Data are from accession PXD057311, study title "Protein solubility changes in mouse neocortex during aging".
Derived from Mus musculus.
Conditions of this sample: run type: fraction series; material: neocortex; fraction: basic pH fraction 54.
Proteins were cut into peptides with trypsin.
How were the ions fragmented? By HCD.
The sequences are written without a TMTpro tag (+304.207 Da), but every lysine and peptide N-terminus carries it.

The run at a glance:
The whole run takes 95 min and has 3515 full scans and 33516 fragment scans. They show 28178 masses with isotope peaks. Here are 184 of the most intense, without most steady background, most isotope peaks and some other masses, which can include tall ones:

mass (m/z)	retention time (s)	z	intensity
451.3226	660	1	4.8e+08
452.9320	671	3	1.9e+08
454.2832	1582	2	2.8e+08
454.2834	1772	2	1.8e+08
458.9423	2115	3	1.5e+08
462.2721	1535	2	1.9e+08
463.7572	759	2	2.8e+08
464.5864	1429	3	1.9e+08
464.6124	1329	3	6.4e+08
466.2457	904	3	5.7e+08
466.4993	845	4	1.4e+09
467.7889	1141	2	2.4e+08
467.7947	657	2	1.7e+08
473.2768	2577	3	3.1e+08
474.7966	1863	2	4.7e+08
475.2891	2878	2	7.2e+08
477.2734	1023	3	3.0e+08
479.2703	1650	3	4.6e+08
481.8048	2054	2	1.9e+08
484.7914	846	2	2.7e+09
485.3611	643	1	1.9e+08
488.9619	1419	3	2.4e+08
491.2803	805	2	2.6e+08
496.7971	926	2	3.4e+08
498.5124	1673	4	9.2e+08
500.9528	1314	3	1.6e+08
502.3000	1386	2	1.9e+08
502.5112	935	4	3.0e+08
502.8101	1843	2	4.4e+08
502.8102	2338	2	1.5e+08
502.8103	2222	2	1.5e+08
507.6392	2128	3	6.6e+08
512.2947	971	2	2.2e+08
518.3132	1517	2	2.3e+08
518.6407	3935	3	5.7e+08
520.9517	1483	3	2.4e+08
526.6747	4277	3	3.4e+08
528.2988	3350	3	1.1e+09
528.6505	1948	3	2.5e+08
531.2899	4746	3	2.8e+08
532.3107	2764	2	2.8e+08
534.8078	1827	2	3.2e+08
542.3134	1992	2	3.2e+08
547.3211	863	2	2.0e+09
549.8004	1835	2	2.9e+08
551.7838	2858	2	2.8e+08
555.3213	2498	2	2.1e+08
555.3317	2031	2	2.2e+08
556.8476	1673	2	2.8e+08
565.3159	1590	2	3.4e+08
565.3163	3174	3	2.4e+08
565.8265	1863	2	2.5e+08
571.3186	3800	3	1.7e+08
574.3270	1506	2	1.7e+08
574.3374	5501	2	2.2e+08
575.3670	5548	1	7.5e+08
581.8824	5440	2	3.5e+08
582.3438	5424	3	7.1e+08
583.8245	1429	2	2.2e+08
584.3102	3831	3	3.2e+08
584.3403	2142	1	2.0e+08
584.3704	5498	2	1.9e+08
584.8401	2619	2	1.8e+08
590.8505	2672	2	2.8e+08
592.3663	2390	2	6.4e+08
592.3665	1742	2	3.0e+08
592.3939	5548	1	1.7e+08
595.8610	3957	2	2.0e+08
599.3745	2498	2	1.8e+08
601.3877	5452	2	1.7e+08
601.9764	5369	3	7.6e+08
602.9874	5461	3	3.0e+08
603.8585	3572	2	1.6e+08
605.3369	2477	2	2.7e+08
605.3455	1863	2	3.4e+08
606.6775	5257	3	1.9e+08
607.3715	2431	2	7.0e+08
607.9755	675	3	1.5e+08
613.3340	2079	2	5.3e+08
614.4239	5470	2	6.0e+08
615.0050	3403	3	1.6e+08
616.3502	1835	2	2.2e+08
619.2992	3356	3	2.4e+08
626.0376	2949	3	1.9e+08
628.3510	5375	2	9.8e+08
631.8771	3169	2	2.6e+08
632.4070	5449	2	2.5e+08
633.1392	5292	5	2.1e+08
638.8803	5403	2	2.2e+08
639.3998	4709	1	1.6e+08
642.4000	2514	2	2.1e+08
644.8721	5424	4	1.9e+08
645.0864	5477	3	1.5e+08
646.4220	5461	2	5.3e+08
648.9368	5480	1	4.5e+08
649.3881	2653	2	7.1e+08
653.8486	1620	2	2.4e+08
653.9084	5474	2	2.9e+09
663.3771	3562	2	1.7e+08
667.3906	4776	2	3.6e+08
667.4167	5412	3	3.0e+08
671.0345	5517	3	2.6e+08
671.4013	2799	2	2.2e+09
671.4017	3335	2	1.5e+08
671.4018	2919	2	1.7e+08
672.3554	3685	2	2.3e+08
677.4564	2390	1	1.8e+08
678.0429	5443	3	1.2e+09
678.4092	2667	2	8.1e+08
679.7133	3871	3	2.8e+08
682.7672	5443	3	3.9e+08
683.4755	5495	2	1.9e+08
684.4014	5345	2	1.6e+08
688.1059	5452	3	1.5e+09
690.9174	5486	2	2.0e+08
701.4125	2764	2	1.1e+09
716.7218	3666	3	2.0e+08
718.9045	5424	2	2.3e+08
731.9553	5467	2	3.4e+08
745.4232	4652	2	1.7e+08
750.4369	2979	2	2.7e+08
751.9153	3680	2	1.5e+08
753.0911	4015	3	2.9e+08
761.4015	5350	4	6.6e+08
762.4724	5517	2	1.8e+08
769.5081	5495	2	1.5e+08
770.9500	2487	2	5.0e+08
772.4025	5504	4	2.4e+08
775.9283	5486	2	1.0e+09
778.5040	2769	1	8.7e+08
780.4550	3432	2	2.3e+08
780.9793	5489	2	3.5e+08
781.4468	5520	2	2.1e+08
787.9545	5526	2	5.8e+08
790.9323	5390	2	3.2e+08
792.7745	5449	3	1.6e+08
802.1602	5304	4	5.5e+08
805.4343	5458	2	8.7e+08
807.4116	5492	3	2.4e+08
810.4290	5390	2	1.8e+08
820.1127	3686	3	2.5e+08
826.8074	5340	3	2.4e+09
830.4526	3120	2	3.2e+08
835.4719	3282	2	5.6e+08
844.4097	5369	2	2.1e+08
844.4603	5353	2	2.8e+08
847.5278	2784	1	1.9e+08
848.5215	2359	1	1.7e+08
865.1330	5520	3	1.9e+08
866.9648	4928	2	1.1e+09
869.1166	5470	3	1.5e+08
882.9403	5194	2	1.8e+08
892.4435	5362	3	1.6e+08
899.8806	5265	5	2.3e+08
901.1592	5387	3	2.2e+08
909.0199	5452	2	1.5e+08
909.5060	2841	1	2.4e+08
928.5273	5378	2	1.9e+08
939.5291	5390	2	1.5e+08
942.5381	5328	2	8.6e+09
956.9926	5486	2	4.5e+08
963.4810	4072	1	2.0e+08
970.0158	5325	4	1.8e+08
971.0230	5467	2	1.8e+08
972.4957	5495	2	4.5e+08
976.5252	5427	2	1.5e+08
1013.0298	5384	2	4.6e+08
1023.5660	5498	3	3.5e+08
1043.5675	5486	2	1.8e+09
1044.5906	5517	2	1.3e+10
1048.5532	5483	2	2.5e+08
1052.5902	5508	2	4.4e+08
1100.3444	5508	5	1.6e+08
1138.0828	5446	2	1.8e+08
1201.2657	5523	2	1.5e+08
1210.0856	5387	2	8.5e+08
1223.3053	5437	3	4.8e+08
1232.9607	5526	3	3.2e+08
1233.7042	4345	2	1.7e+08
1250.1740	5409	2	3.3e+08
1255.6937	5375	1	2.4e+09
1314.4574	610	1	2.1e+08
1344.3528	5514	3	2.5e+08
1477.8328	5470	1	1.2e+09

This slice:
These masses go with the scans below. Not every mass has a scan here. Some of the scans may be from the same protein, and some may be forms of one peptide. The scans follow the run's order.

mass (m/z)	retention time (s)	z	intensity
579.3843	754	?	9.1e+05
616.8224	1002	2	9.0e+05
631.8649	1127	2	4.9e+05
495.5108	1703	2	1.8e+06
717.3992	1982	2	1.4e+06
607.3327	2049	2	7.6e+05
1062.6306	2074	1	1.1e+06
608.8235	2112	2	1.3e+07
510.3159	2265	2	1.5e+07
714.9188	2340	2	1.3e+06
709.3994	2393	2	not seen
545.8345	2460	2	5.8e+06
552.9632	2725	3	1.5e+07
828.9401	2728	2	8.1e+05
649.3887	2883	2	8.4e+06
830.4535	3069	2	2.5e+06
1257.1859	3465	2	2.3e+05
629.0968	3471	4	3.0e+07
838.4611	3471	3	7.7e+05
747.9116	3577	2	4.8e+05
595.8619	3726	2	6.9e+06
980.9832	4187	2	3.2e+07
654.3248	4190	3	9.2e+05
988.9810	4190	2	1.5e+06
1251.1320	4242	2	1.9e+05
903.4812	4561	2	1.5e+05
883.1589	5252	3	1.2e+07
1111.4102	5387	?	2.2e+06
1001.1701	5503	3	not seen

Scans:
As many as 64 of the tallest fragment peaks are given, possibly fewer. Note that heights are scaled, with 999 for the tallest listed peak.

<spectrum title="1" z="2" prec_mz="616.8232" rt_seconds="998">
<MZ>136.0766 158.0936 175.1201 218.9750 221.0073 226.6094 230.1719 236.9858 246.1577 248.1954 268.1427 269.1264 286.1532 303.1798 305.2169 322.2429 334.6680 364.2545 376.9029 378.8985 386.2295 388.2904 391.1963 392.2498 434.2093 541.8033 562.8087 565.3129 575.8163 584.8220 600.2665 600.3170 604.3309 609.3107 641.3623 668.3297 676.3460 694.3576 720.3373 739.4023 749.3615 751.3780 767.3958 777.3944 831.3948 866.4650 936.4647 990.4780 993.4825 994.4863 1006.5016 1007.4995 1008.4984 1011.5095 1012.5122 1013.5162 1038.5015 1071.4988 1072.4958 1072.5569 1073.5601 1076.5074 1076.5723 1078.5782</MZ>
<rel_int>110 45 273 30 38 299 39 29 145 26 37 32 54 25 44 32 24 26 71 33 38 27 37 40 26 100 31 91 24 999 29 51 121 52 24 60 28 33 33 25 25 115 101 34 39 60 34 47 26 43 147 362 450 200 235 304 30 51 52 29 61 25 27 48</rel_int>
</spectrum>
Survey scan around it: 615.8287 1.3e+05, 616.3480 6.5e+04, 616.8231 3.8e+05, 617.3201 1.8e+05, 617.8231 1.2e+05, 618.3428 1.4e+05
Fragment matches: 584.8220 p-CH4SO++; 175.1201 y1; 604.3309 b3-CH4SO; 136.0766 imm(Y); 767.3958 b4-CH4SO; 565.3129 y4; 668.3297 b3; 866.4650 b5-CH4SO; 286.1532 y2-NH3; 158.0936 y1-NH3; 305.2169 whole tag; 392.2498 b1; 831.3948 b4; 777.3944 y6-CH4SO; 694.3576 y5; 676.3460 y5-H2O; 364.2545 a1; 303.1798 y2
Candidates, best first:
* SM[Oxidation]EYVQR 0.90
Source protein: Sprouty-related, EVH1 domain-containing protein 1 (Spred1, Q924S8)

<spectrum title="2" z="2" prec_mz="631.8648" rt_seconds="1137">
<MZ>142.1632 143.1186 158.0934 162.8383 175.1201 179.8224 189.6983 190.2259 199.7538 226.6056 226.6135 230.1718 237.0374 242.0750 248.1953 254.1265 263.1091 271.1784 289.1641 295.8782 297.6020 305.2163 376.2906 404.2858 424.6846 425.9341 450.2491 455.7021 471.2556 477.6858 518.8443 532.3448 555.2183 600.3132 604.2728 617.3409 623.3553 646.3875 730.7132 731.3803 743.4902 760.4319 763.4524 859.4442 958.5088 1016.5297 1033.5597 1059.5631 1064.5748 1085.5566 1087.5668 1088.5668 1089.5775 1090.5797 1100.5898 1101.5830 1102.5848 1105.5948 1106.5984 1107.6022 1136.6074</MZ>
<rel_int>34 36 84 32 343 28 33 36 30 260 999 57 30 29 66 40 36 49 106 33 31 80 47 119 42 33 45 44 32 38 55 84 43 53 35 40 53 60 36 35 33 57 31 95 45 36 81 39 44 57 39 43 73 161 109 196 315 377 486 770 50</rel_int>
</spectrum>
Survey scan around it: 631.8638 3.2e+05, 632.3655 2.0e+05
Fragment matches: 175.1201 y1; 404.2858 b1; 859.4442 y7; 158.0934 y1-NH3; 532.3448 b2; 305.2163 whole tag; 646.3875 b3; 760.4319 b4; 600.3132 y5-NH3; 623.3553 p-NH3++; 271.1784 y2-NH3; 376.2906 a1; 617.3409 y5; 731.3803 y6
Candidates, best first:
* VQNNNTLR 0.98
Source protein: Serine/threonine-protein kinase SMG1 (Smg1, Q8BKX6)

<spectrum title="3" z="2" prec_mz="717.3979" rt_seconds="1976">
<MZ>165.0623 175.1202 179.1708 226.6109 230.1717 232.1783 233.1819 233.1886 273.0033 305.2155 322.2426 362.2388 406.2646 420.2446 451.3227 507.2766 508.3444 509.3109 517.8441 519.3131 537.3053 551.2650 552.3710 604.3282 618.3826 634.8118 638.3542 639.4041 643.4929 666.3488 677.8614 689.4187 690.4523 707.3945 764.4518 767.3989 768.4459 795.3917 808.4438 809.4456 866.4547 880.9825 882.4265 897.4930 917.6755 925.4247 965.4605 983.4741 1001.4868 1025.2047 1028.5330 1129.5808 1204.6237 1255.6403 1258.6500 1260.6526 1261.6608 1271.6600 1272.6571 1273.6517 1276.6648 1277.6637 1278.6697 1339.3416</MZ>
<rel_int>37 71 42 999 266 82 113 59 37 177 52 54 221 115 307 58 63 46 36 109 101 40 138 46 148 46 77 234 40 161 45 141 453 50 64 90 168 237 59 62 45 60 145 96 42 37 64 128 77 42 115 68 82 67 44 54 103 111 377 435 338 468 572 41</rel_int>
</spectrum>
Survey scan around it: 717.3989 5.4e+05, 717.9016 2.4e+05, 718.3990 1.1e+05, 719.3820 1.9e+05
Fragment matches: 451.3227 y1; 795.3917 b4; 639.4041 y3; 406.2646 b1; 305.2155 whole tag; 768.4459 y4; 666.3488 b3; 882.4265 b5; 552.3710 y2; 983.4741 b6; 1028.5330 y6; 537.3053 b2; 897.4930 y5; 767.3989 a4; 638.3542 a3; 965.4605 b6-H2O; 509.3109 a2
Candidates, best first:
* TMEESTK 0.99
Source protein: La-related protein 7 (Larp7, Q05CL8)

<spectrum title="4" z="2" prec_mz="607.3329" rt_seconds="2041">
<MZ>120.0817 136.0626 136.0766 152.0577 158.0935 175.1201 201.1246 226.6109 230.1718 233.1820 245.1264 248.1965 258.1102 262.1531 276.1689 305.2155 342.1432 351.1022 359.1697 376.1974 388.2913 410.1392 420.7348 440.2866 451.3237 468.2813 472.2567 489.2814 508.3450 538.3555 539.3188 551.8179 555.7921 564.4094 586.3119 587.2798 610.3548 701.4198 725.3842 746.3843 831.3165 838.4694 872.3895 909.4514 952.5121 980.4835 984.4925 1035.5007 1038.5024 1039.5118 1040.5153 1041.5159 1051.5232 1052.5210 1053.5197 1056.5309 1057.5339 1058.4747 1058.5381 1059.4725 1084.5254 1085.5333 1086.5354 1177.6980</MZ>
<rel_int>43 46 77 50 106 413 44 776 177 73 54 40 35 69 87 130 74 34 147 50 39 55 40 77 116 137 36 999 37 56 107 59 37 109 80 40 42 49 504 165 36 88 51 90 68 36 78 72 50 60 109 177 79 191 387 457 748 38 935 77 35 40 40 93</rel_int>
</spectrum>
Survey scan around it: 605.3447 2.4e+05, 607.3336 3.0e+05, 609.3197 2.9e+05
Fragment matches: 489.2814 y4; 725.3842 b4; 175.1201 y1; 746.3843 y7; 359.1697 y3-NH3; 468.2813 b1; 305.2155 whole tag; 539.3188 b2; 158.0935 y1-NH3; 838.4694 b5; 440.2866 a1; 136.0766 imm(Y); 262.1531 y2; 952.5121 b6; 245.1264 y2-NH3; 376.1974 y3; 610.3548 b3; 587.2798 y5-NH3; 472.2567 y4-NH3; 258.1102 int. AAD
Candidates, best first:
* YAADINSR 0.99
Source protein: Serine/threonine-protein kinase SMG1 (Smg1, Q8BKX6)

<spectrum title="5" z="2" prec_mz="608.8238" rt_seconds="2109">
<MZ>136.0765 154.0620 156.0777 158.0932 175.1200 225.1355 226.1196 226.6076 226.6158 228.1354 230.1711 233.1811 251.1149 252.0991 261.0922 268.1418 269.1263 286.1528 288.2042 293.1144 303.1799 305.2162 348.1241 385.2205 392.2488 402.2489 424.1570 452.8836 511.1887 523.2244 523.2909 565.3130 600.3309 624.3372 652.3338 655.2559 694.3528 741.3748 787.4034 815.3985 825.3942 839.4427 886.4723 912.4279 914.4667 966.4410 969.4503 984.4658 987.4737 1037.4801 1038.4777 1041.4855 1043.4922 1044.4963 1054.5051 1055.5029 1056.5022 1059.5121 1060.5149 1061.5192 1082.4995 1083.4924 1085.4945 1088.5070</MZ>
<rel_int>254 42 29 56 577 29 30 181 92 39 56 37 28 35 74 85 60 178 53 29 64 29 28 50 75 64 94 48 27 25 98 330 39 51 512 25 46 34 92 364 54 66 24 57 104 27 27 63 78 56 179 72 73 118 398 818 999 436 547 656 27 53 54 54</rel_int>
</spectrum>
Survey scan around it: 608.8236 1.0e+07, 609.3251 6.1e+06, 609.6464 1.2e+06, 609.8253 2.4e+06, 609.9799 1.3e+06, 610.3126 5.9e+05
Against scan 1, the neutral mass is about 16.00 Da lighter. Shared peaks include scan 1's b1, y1, y2, y4 and y5. Moved by the same mass: that scan's b3 to 652.3338, b4 to 815.3985.
Fragment matches: 175.1200 y1; 652.3338 b3; 815.3985 b4; 565.3130 y4; 136.0765 imm(Y); 286.1528 y2-NH3; 914.4667 b5; 523.2909 b2; 424.1570 int. MEY; 787.4034 a4; 392.2488 b1; 303.1799 y2; 402.2489 y3; 158.0932 y1-NH3; 825.3942 y6; 624.3372 a3; 385.2205 y3-NH3; 694.3528 y5; 305.2162 whole tag; 523.2244 int. MEYV; 886.4723 a5
Candidates, best first:
* SMEYVQR 0.99
Source protein: Sprouty-related, EVH1 domain-containing protein 1 (Spred1, Q924S8)

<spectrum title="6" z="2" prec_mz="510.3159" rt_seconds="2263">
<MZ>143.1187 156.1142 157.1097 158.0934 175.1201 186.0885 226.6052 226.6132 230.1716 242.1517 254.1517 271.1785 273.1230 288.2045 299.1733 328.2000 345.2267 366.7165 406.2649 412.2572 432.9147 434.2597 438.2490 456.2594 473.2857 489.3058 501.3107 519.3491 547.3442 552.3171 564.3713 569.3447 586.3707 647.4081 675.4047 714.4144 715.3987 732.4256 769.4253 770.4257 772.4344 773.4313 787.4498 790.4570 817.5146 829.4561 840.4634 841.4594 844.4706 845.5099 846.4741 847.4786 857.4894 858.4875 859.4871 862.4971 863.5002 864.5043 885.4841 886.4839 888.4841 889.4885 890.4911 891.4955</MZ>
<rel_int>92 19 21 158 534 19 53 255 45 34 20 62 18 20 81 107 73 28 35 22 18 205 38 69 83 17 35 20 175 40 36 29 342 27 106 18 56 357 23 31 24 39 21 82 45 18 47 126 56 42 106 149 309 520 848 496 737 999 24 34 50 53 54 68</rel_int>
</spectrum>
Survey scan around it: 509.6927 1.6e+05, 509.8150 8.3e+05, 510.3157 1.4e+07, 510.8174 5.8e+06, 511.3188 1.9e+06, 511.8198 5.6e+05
Fragment matches: 175.1201 y1; 586.3707 y6; 434.2597 b1; 547.3442 b2; 158.0934 y1-NH3; 328.2000 y3-NH3; 675.4047 b4; 473.2857 y5; 299.1733 int. AGAV; 345.2267 y3; 456.2594 y5-NH3; 817.5146 a6; 845.5099 b6; 406.2649 a1; 501.3107 p-H2O++; 242.1517 int. LAG; 569.3447 y6-NH3; 647.4081 a4; 157.1097 y1-H2O; 519.3491 a2
Candidates, best first:
* ELAGAVR 0.70
Source protein: NAD-dependent protein deacetylase sirtuin-7 (Sirt7, Q8BKJ9), if the peptide is right

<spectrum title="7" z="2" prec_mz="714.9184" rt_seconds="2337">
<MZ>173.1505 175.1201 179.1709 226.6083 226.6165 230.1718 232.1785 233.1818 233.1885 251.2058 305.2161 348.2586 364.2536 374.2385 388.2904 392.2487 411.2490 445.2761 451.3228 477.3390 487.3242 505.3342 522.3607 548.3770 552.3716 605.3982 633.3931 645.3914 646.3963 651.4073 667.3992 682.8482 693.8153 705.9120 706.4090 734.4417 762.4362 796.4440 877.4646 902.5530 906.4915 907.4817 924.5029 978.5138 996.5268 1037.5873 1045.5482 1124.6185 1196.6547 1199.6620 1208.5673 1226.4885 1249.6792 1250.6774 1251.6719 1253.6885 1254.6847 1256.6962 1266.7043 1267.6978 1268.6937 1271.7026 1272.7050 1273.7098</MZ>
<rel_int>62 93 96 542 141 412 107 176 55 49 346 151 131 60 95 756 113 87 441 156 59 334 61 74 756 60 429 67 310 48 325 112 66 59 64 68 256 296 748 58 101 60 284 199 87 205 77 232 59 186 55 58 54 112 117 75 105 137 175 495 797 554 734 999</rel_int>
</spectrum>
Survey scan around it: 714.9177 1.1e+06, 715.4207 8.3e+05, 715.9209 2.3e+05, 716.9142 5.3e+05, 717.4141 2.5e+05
Fragment matches: 552.3716 y2; 392.2487 b1; 877.4646 b5; 451.3228 y1; 633.3931 b3; 305.2161 whole tag; 505.3342 b2; 667.3992 y3; 796.4440 y4; 924.5029 y5; 762.4362 b4; 1037.5873 y6; 978.5138 b6; 477.3390 a2; 364.2536 a1; 906.4915 y5-H2O; 734.4417 a4; 706.4090 p-NH3++; 605.3982 a3; 907.4817 y5-NH3; 487.3242 b2-H2O; 705.9120 p-H2O++
Candidates, best first:
* SIQEDTK 0.99
Source protein: EH domain-binding protein 1 (Ehbp1, Q69ZW3)

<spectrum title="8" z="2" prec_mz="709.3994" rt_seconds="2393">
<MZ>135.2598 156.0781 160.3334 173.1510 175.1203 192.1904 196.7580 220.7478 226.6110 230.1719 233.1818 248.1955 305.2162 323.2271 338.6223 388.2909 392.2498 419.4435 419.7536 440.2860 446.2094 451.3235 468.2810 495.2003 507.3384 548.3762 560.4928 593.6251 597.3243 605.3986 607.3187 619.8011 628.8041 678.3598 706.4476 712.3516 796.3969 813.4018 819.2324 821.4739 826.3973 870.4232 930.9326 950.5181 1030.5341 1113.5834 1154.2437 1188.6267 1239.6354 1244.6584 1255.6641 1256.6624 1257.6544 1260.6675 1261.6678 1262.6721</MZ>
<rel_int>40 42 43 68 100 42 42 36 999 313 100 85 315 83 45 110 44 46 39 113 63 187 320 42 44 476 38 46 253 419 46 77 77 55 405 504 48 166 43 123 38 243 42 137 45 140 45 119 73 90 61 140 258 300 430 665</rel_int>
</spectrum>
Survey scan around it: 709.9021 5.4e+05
Fragment matches: 712.3516 b3; 548.3762 y2; 605.3986 y3; 706.4476 y4; 468.2810 b1; 305.2162 whole tag; 597.3243 b2; 870.4232 b5; 451.3235 y1; 813.4018 b4; 950.5181 y6; 821.4739 y5; 440.2860 a1
Candidates, best first:
* YEDTGPK 0.99
Source protein: Calmegin (Clgn, P52194)

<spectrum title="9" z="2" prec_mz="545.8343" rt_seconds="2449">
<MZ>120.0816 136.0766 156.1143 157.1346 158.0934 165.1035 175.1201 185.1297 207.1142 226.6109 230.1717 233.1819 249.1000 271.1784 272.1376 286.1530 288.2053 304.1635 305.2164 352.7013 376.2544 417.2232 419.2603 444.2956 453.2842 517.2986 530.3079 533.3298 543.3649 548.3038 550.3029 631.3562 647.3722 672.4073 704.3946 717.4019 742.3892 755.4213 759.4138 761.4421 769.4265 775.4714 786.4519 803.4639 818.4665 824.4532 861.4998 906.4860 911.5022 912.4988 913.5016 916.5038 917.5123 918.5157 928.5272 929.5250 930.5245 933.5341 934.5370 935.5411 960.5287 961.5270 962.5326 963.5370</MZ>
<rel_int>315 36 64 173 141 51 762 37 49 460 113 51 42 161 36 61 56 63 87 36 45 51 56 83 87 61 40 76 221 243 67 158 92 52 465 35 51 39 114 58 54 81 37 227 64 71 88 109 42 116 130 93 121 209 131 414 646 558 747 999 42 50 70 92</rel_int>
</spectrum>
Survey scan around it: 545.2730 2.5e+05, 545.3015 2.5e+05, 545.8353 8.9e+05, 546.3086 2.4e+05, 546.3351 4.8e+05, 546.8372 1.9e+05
Fragment matches: 175.1201 y1; 704.3946 b4; 548.3038 b2; 803.4639 b5; 543.3649 y5; 271.1784 y2-NH3; 158.0934 y1-NH3; 647.3722 b3; 305.2164 whole tag; 444.2956 y4; 775.4714 a5; 419.2603 b1; 288.2053 y2; 672.4073 y6
Candidates, best first:
* NEVGVLR 0.99
Source protein: Serine/threonine-protein kinase B-raf (Braf, P28028)

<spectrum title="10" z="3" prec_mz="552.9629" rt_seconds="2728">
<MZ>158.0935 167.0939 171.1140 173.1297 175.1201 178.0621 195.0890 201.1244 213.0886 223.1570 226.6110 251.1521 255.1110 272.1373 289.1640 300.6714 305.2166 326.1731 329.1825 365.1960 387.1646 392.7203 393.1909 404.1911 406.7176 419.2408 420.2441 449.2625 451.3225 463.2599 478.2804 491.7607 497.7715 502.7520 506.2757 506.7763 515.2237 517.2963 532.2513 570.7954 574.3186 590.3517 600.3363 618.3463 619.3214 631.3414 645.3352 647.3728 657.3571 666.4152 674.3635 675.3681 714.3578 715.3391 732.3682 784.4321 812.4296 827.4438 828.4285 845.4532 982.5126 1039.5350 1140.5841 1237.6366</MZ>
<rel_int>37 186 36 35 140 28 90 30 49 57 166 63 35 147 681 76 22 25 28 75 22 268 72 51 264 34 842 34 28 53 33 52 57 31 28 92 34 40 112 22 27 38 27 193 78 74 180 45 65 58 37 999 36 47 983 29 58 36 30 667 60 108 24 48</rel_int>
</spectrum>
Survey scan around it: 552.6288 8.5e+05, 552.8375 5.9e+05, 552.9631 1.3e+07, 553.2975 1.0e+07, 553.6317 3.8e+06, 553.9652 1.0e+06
Fragment matches: 675.3681 b4; 732.3682 y6; 420.2441 b1; 289.1640 y2; 845.4532 y7; 406.7176 b5++; 618.3463 b3; 167.0939 int. GH-CO; 645.3352 y5; 272.1373 y2-NH3; 175.1201 y1; 532.2513 y4; 1039.5350 y9; 506.7763 b7++; 195.0890 int. GH; 619.3214 y11++; 393.1909 int. PTGH; 657.3571 b4-H2O; 251.1521 int. HL; 982.5126 y8; 812.4296 b5; 497.7715 b7-H2O++; 223.1570 int. HL-CO; 463.2599 b6++; 491.7607 y8++; 404.1911 y3; 1237.6366 y11; 715.3391 y6-NH3; 647.3728 a4; 517.2963 b2; 590.3517 a3; 158.0935 y1-NH3; 714.3578 y6-H2O; 827.4438 y7-H2O; 173.1297 int. LS-CO; 515.2237 y4-NH3; 828.4285 y7-NH3; 201.1244 int. LS; 784.4321 a5; 506.2757 int. PTGHL; 329.1825 int. SLQ; 600.3363 b3-H2O; 1140.5841 y10; 305.2166 whole tag; 387.1646 y3-NH3; 570.7954 y10++
Candidates, best first:
* DPTGHLSLQDNR 0.99
Source protein: Alpha-mannosidase 2C1 (Man2c1, Q91W89)

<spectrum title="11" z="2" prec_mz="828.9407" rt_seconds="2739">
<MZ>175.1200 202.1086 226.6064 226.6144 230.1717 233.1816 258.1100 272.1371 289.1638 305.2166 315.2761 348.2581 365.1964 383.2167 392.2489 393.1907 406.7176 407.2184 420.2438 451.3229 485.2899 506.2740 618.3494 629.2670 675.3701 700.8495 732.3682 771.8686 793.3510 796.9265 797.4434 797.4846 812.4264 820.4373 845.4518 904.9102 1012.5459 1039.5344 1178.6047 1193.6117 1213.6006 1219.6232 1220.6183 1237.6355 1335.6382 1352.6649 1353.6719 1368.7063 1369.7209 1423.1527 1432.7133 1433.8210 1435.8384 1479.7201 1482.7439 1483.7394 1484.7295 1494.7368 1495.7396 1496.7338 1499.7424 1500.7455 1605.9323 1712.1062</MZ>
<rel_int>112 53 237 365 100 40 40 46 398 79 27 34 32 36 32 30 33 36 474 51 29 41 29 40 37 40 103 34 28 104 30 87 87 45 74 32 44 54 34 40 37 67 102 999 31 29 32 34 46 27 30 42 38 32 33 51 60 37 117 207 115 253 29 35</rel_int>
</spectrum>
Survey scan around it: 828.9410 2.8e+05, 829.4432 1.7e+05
The same neutral mass as scan 10, in a different charge state and at about the same time. Recurring here: scan 10's b4, b5, y1, y2, y6, y7, y9 and y11.
Fragment matches: 1237.6355 y11; 420.2438 b1; 289.1638 y2; 175.1200 y1; 732.3682 y6; 1220.6183 y11-NH3; 812.4264 b5; 305.2166 whole tag; 845.4518 y7; 1219.6232 y11-H2O; 1039.5344 y9; 1369.7209 b10 isotope; 272.1371 y2-NH3; 1012.5459 b7; 506.2740 int. PTGHL; 675.3701 b4; 1368.7063 b10; 392.2489 a1; 393.1907 int. PTGH; 618.3494 b3
Candidates, best first:
* DPTGHLSLQDNR 0.99
Source protein: Alpha-mannosidase 2C1 (Man2c1, Q91W89)

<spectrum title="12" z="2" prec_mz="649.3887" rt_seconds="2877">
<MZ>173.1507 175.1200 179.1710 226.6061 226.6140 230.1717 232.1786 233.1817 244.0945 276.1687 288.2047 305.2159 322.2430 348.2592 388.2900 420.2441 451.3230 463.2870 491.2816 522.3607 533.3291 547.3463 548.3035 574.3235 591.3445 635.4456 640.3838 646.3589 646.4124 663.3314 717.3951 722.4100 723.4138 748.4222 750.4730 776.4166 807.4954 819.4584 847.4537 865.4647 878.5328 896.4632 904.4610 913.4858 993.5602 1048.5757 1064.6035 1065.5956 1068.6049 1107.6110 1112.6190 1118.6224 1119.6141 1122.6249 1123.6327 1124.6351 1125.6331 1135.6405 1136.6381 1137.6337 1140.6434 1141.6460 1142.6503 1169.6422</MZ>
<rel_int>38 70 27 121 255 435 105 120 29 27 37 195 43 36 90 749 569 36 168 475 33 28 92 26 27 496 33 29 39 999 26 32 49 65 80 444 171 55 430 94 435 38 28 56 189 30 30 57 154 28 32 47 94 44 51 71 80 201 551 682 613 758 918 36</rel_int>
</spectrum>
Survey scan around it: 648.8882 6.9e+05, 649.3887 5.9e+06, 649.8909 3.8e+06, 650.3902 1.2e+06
Fragment matches: 663.3314 b4; 420.2441 b1; 451.3230 y1; 635.4456 y3; 522.3607 y2; 776.4166 b5; 878.5328 y6; 847.4537 b6; 305.2159 whole tag; 807.4954 y5; 491.2816 b2; 548.3035 b3; 750.4730 y4; 748.4222 a5; 819.4584 a6; 463.2870 a2; 640.3838 p-H2O++; 244.0945 int. AGD
Candidates, best first:
* DAGDLAK 0.99
Source protein: Exosome RNA helicase MTR4 (Mtrex, Q9CZU3)

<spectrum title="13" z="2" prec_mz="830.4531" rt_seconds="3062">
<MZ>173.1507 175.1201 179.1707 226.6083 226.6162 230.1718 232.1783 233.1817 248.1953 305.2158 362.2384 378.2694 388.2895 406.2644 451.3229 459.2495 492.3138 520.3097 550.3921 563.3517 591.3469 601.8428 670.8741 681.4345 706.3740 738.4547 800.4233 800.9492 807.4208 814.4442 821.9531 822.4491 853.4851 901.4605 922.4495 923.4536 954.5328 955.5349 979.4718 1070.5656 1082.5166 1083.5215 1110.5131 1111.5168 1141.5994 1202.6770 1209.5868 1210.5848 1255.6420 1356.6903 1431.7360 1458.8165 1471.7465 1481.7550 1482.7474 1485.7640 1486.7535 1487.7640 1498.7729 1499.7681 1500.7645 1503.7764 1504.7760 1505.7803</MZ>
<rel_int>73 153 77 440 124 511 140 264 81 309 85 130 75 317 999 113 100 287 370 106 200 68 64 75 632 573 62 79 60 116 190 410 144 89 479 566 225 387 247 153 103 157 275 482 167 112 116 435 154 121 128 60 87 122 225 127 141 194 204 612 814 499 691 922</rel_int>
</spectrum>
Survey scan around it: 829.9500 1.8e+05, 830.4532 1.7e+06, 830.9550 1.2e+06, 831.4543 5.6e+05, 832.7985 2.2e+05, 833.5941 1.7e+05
Fragment matches: 451.3229 y1; 706.3740 b4; 738.4547 y4; 922.4495 b6; 550.3921 y2; 406.2644 b1; 305.2158 whole tag; 520.3097 b2; 1110.5131 b8; 979.4718 b7; 954.5328 y6; 591.3469 b3; 853.4851 y5; 378.2694 a1; 1209.5868 b9; 563.3517 a3; 1082.5166 a8; 492.3138 a2; 681.4345 y3; 807.4208 b5
Candidates, best first:
* TNADTDGMVK 0.99
Source protein: Dihydrolipoyl dehydrogenase, mitochondrial (Dld, O08749)

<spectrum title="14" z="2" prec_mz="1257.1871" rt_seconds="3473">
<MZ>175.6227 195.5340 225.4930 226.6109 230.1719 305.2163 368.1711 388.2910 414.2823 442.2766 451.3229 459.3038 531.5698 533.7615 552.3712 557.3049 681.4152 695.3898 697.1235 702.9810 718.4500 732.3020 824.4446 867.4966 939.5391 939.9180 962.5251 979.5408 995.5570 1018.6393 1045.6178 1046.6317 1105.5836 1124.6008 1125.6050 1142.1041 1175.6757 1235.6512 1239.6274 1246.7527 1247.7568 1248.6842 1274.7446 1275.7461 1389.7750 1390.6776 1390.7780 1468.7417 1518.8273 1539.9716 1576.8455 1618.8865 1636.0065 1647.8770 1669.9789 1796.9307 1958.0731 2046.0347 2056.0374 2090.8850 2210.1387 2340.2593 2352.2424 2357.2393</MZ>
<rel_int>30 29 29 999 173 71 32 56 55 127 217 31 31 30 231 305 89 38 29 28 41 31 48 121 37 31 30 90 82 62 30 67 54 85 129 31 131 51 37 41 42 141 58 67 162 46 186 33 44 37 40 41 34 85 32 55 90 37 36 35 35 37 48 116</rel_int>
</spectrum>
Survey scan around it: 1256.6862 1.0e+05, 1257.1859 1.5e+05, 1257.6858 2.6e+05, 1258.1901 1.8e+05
Fragment matches: 557.3049 b2; 552.3712 y2; 451.3229 y1; 1390.7780 b7 isotope; 1389.7750 b7; 1248.6842 p-NH3++; 1175.6757 b5; 442.2766 b1; 867.4966 y4; 681.4152 y3; 1124.6008 y7; 995.5570 y6; 305.2163 whole tag; 1046.6317 b4; 1275.7461 b6 isotope; 1018.6393 a4; 1274.7446 b6; 414.2823 a1; 1518.8273 b8; 1247.7568 a6 isotope; 1246.7527 a6; 718.4500 int. GKEV; 695.3898 b7++; 1239.6274 y8; 2046.0347 b13-NH3
Candidates, best first:
* HDGKEVDEGAWETK 0.99
Source protein: Protein LYRIC (Mtdh, Q80WJ7)

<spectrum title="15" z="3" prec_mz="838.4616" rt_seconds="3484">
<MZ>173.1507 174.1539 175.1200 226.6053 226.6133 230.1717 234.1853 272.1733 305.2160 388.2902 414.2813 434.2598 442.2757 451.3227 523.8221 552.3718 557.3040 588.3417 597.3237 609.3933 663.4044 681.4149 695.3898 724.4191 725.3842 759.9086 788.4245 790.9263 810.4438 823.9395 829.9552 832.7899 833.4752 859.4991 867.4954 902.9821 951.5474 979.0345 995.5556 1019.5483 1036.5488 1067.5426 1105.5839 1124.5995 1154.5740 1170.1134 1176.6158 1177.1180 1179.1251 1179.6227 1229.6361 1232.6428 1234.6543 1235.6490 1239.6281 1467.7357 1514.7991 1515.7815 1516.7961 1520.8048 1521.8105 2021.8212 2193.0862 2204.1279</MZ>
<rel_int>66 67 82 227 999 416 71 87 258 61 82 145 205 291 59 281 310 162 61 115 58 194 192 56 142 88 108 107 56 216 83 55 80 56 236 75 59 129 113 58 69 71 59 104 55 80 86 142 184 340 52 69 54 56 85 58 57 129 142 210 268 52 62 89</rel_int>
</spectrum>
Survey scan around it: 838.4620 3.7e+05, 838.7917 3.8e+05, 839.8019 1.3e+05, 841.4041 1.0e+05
The same neutral mass as scan 14, at another charge and at about the same time. Recurring here: that scan's b7++, y1, y2, y3, y4, y6, y7 and y8.
Fragment matches: 557.3040 b2; 451.3227 y1; 552.3718 y2; 305.2160 whole tag; 867.4954 y4; 823.9395 b10++; 442.2757 b1; 681.4149 y3; 695.3898 b7++; 588.3417 b5++; 979.0345 y12++; 995.5556 y6; 788.4245 b9++; 1124.5995 y7; 759.9086 b8++; 1239.6281 y8; 414.2813 a1; 1036.5488 y13++; 523.8221 b4++; 663.4044 y3-H2O; 1467.7357 y10; 832.7899 p-NH3+++
Candidates, best first:
* HDGKEVDEGAWETK 0.99
Source protein: Protein LYRIC (Mtdh, Q80WJ7)

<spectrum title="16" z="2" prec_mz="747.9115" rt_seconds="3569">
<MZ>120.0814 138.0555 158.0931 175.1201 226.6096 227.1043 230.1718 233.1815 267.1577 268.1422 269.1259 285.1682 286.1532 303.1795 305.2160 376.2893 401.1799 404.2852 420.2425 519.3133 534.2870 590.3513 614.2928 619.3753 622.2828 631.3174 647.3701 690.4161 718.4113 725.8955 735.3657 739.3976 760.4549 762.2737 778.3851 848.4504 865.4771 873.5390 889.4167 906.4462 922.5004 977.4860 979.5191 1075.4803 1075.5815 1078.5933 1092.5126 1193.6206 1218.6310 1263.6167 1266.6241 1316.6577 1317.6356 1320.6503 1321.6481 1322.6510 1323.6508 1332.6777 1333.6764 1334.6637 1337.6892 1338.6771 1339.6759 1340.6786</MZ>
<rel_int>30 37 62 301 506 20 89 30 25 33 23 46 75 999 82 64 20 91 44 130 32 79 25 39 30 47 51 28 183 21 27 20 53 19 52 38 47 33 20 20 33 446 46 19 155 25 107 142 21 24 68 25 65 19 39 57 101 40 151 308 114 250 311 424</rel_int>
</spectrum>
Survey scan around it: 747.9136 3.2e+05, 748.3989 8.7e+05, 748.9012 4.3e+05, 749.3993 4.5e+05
Fragment matches: 175.1201 y1; 1075.5815 y10; 305.2160 whole tag; 158.0931 y1-NH3; 760.4549 b4; 647.3701 b3; 420.2425 b1; 619.3753 a3; 848.4504 y8; 873.5390 b5; 534.2870 b2; 622.2828 y6; 735.3657 y7; 739.3976 p-NH3++
Candidates, best first:
* DNIIISGSTDR 0.90
Source protein: F-box/WD repeat-containing protein 7 (Fbxw7, Q8VBV4)
Probably mixed in: VDAQFGGVDQR, charge 2, m/z 748.40; its peaks: 303.1795 y2; 519.3133 b2; 590.3513 b3; 631.3174 y6; 718.4113 b4; 778.3851 y7; 865.4771 b5; 906.4462 y8; 922.5004 b6; 977.4860 y9; 979.5191 b7; 1078.5933 b8; 1092.5126 y10; 1193.6206 b9

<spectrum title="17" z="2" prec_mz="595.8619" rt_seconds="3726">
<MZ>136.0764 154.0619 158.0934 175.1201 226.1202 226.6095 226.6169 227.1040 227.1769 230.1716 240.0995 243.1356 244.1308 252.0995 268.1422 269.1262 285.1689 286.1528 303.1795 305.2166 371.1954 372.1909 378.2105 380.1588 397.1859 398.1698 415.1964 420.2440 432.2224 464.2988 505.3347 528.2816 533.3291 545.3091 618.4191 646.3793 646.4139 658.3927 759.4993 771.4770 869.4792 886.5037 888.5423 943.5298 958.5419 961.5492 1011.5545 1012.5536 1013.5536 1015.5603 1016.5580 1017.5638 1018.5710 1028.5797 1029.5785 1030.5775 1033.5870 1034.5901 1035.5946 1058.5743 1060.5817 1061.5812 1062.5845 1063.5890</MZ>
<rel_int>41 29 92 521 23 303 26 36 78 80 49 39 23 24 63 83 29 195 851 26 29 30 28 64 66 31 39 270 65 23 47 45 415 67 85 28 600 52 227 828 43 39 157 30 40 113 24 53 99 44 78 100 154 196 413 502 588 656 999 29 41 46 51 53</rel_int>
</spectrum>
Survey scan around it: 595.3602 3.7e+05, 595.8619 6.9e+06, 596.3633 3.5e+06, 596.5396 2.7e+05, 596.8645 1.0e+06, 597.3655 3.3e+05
Fragment matches: 303.1795 y2; 771.4770 y6; 646.4139 b3; 175.1201 y1; 533.3291 b2; 420.2440 b1; 759.4993 b4; 286.1528 y2-NH3; 888.5423 b5; 158.0934 y1-NH3; 618.4191 a3; 227.1769 int. LI; 545.3091 y4; 432.2224 y3; 658.3927 y5; 505.3347 a2; 528.2816 y4-NH3; 415.1964 y3-NH3; 243.1356 int. IE; 371.1954 int. IEQ; 285.1689 y2-H2O; 305.2166 whole tag
Candidates, best first:
* DLIIEQR 0.99
Source protein: Vigilin (Hdlbp, Q8VDJ3)

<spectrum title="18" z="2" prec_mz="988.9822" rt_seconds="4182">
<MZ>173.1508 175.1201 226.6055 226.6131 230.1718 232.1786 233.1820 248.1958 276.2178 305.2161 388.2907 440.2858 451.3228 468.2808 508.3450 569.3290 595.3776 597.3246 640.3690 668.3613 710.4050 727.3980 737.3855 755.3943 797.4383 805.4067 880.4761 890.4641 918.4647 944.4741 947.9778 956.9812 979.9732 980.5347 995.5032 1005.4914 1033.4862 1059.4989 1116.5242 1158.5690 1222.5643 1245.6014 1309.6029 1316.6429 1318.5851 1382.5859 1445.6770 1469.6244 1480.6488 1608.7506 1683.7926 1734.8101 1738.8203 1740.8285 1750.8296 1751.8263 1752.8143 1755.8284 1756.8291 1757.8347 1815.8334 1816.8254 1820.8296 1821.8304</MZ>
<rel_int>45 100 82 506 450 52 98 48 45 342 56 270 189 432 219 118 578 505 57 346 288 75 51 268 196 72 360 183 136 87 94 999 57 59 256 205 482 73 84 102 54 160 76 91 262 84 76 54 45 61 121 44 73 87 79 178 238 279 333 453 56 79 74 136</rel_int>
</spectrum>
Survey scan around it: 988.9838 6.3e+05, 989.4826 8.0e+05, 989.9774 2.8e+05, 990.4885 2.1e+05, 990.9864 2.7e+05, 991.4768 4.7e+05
Fragment matches: 956.9812 p-CH4SO++; 595.3776 y3; 597.3246 b2; 1033.4862 b6; 468.2808 b1; 880.4761 y6-CH4SO; 668.3613 b3; 305.2161 whole tag; 710.4050 y4; 440.2858 a1; 755.3943 b4; 1318.5851 b9-CH4SO; 995.5032 y7-CH4SO; 508.3450 y2; 1005.4914 a6; 797.4383 y5; 451.3228 y1; 890.4641 a5; 1245.6014 y9-CH4SO; 918.4647 b5; 569.3290 a2; 1158.5690 y8-CH4SO; 1316.6429 y10-CH4SO; 944.4741 y6; 1382.5859 b9; 1116.5242 b7-CH4SO; 1445.6770 y11-CH4SO; 1309.6029 y9; 727.3980 a4; 1059.4989 y7; 979.9732 p-H2O++; 640.3690 a3; 1469.6244 b10; 1222.5643 y8; 737.3855 b4-H2O
Candidates, best first:
* YEASYDM[Oxidation]SDSGK 0.99
Source protein: ATP-dependent 6-phosphofructokinase, platelet type (Pfkp, Q9WUA3)

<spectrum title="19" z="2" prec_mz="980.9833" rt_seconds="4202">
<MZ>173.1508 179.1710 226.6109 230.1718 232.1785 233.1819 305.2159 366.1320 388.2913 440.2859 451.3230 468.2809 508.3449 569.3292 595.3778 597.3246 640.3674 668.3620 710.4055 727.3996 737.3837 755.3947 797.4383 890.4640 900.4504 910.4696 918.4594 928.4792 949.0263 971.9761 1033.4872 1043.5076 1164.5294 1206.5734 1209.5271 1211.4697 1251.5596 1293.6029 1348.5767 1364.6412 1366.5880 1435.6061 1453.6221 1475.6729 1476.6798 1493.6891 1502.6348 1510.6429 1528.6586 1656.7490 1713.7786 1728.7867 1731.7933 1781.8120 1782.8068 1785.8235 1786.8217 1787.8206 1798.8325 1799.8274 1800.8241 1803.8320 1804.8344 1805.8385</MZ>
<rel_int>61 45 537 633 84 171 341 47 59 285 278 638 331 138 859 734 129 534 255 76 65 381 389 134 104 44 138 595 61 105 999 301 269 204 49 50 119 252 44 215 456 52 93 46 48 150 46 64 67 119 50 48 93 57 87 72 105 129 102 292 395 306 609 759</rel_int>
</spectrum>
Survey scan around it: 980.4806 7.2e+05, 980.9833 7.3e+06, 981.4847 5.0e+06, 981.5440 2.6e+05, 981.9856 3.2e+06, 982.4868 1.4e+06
Against scan 18, the neutral mass is about 16.00 Da lighter. Shared peaks include scan 18's b4, b5, b6, y1, y2, y3, y4 and y5. Shifted by that mass: scan 18's b9 to 1366.5880, b10 to 1453.6221, y6 to 928.4792, y7 to 1043.5076, y8 to 1206.5734.
Fragment matches: 1033.4872 b6; 595.3778 y3; 597.3246 b2; 468.2809 b1; 928.4792 y6; 668.3620 b3; 1366.5880 b9; 797.4383 y5; 755.3947 b4; 305.2159 whole tag; 508.3449 y2; 1043.5076 y7; 440.2859 a1; 451.3230 y1; 1164.5294 b7; 710.4055 y4; 1293.6029 y9; 1364.6412 y10; 1206.5734 y8; 1493.6891 y11; 918.4594 b5; 569.3292 a2; 890.4640 a5; 640.3674 a3; 1251.5596 b8; 971.9761 p-H2O++; 900.4504 b5-H2O; 1453.6221 b10; 727.3996 a4; 737.3837 b4-H2O; 1510.6429 b11; 1435.6061 b10-H2O; 1476.6798 y11-H2O isotope; 366.1320 int. SYD; 1475.6729 y11-H2O; 910.4696 y6-H2O; 1348.5767 b9-H2O
Candidates, best first:
* YEASYDMSDSGK 0.99
Source protein: ATP-dependent 6-phosphofructokinase, platelet type (Pfkp, Q9WUA3)

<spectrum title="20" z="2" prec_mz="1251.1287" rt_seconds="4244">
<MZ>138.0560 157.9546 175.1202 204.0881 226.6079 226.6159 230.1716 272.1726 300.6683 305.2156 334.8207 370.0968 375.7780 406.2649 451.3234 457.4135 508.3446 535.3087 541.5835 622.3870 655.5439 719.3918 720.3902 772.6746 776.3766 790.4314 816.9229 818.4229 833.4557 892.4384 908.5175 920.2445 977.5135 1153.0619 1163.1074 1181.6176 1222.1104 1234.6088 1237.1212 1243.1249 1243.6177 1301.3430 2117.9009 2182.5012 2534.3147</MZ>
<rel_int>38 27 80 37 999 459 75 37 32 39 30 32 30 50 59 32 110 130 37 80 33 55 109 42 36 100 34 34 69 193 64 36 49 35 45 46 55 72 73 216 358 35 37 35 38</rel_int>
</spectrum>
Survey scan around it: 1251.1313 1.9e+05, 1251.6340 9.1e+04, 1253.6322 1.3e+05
Fragment matches: 535.3087 b2; 508.3446 y2; 790.4314 b5; 622.3870 y3; 908.5175 y6; 451.3234 y1; 719.3918 b4; 406.2649 b1; 1181.6176 y9; 305.2156 whole tag
Candidates, best first:
* TEPSAWTQDTGDTNANGK 0.99
Source protein: Protein LYRIC (Mtdh, Q80WJ7)

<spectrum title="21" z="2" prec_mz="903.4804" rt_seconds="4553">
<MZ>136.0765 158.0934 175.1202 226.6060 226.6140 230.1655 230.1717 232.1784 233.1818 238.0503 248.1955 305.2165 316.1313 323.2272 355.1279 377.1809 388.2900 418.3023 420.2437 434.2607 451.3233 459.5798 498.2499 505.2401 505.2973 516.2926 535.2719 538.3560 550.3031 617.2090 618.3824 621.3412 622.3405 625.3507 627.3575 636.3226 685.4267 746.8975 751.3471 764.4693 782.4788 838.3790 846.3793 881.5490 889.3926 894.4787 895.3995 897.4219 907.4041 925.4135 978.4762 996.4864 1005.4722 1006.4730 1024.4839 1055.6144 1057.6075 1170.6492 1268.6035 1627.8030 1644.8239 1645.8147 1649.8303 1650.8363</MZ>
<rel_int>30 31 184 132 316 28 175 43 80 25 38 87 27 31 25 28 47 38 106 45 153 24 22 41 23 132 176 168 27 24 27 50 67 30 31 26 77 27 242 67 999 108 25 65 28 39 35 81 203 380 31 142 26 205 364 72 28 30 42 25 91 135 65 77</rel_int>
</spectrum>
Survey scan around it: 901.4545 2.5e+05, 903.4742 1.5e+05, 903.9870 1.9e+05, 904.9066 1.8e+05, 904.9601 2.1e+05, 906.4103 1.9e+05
Fragment matches: 782.4788 y4; 925.4135 b6; 1024.4839 b7; 751.3471 b4; 1006.4730 b7-H2O; 907.4041 b6-H2O; 535.2719 b2; 538.3560 y2; 451.3233 y1; 996.4864 a7; 838.3790 b5; 420.2437 b1; 305.2165 whole tag; 897.4219 a6; 685.4267 y3; 1055.6144 y7; 764.4693 y4-H2O; 881.5490 y5; 1268.6035 b9; 894.4787 p-H2O++; 1170.6492 y8; 636.3226 b3
Candidates, best first:
* DDTDSSVPFSK 0.99
Source protein: Sprouty-related, EVH1 domain-containing protein 1 (Spred1, Q924S8)

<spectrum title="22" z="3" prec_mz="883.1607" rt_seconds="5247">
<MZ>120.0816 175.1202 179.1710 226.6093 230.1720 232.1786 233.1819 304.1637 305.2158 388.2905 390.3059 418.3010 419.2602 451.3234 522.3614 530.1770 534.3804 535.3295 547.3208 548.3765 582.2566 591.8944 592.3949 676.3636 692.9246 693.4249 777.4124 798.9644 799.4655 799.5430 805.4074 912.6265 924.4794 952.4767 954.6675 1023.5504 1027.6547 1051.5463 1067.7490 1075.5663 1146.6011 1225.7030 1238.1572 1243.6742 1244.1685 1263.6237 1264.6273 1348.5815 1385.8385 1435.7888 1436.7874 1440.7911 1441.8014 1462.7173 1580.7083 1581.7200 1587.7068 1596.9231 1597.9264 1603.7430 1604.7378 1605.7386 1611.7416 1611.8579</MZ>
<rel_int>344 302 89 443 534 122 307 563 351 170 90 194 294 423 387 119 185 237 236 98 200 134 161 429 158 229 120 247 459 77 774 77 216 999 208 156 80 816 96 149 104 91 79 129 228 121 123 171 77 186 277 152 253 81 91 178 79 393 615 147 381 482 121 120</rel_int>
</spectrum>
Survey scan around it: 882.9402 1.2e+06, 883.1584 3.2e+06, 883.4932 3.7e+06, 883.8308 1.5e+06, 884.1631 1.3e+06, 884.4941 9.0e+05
Fragment matches: 952.4767 b5; 1051.5463 b6; 805.4074 b4; 1597.9264 y9 isotope; 799.4655 y9++ isotope; 676.3636 b3; 451.3234 y1; 1596.9231 y9; 522.3614 y2; 305.2158 whole tag; 120.0816 imm(F); 419.2602 b1; 798.9644 y9++; 547.3208 b2; 693.4249 y7++ isotope; 924.4794 a5; 954.6675 y3; 534.3804 y4++; 592.3949 y5++ isotope; 692.9246 y7++; 1023.5504 a6; 591.8944 y5++; 1264.6273 b8 isotope; 1263.6237 b8; 777.4124 a4; 530.1770 int. PDSDD; 1067.7490 y4; 1580.7083 b11
Candidates, best first:
* NQEEFVPDSDDIKAK 0.99
Source protein: Inverted formin-2 (Inf2, Q0GNC1)

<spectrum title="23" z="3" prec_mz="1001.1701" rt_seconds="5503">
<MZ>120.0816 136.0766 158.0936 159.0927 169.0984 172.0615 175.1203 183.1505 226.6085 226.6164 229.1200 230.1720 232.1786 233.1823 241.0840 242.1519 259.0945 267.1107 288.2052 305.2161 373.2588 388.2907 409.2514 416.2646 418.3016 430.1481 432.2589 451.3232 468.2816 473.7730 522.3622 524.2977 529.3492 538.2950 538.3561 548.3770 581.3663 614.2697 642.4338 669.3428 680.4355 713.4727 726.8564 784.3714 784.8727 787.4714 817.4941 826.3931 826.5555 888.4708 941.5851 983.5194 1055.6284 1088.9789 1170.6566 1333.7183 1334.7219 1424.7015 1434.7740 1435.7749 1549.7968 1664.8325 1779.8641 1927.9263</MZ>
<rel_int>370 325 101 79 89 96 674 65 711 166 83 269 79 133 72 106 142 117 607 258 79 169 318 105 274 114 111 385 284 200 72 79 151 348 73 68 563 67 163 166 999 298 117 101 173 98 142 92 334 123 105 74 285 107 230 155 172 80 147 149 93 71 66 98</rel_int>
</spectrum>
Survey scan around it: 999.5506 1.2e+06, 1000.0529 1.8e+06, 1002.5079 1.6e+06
Fragment matches: 680.4355 b3; 175.1203 y1; 288.2052 y2; 581.3663 b2; 120.0816 imm(F); 538.2950 b6++; 826.5555 y7; 136.0766 imm(Y); 409.2514 b4++; 713.4727 y6; 1055.6284 y9; 468.2816 b1; 305.2161 whole tag; 1170.6566 y10; 473.7730 b5++; 784.8727 b10++ isotope; 1334.7219 y11 isotope; 669.3428 b8++; 642.4338 y5; 1333.7183 y11; 529.3492 y4; 1435.7749 y12 isotope; 1434.7740 y12; 259.0945 int. EE; 817.4941 b4; 267.1107 int. HE; 726.8564 b9++; 242.1519 int. LQ; 416.2646 y3; 941.5851 y8; 158.0936 y1-NH3; 784.3714 b10++; 1549.7968 y13; 229.1200 int. DI; 241.0840 int. EE-H2O; 1664.8325 y14; 1779.8641 y15
Candidates, best first:
* YIVHEEFDDDTYDNDIALLQLR 0.99
Source protein: Tissue-type plasminogen activator (Plat, P11214)

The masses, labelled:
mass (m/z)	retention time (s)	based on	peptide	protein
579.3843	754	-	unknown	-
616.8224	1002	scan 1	SM[Oxidation]EYVQR	Spred1
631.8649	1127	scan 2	VQNNNTLR	Smg1
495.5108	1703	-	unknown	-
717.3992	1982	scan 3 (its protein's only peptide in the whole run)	TMEESTK	Larp7 (rests on one peptide)
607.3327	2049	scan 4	YAADINSR	Smg1
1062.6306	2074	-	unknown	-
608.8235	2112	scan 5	SMEYVQR	Spred1
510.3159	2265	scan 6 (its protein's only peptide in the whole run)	ELAGAVR (uncertain)	Sirt7, if the peptide is right (rests on one peptide)
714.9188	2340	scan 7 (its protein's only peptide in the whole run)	SIQEDTK	Ehbp1 (rests on one peptide)
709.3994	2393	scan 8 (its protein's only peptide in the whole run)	YEDTGPK	Clgn (rests on one peptide)
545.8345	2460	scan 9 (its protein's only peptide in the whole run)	NEVGVLR	Braf (rests on one peptide)
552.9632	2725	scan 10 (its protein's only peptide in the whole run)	DPTGHLSLQDNR	Man2c1 (rests on one peptide)
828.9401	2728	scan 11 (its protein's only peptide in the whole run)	DPTGHLSLQDNR	Man2c1 (rests on one peptide)
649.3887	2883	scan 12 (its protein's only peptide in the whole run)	DAGDLAK	Mtrex (rests on one peptide)
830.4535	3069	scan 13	TNADTDGMVK	Dld
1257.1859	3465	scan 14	HDGKEVDEGAWETK	Mtdh
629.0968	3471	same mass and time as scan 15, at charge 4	HDGKEVDEGAWETK	Mtdh
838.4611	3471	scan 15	HDGKEVDEGAWETK	Mtdh
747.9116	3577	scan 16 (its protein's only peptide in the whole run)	DNIIISGSTDR	Fbxw7 (rests on one peptide)
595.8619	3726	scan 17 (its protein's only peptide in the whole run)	DLIIEQR	Hdlbp (rests on one peptide)
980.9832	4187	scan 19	YEASYDMSDSGK	Pfkp
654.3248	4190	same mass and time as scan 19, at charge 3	YEASYDMSDSGK	Pfkp
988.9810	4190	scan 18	YEASYDM[Oxidation]SDSGK	Pfkp
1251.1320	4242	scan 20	TEPSAWTQDTGDTNANGK	Mtdh
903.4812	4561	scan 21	DDTDSSVPFSK	Spred1
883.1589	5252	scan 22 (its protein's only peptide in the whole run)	NQEEFVPDSDDIKAK	Inf2 (rests on one peptide)
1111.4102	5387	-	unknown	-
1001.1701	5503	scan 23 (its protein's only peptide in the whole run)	YIVHEEFDDDTYDNDIALLQLR	Plat (rests on one peptide)

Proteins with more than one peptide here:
- Scans 1, 5 and 21: 2 peptides of Sprouty-related, EVH1 domain-containing protein 1 (Spred1, Q924S8). These scans cover residues 209-215 and 275-285 of its 444 residues.
- Scans 2 and 4: 2 peptides of Serine/threonine-protein kinase SMG1 (Smg1, Q8BKX6). These scans cover residues 1989-1996 and 2711-2718 of its 3658 residues.
- Scans 14, 15 and 20: 2 peptides of Protein LYRIC (Mtdh, Q80WJ7). These scans cover residues 181-194 and 314-331 of its 579 residues.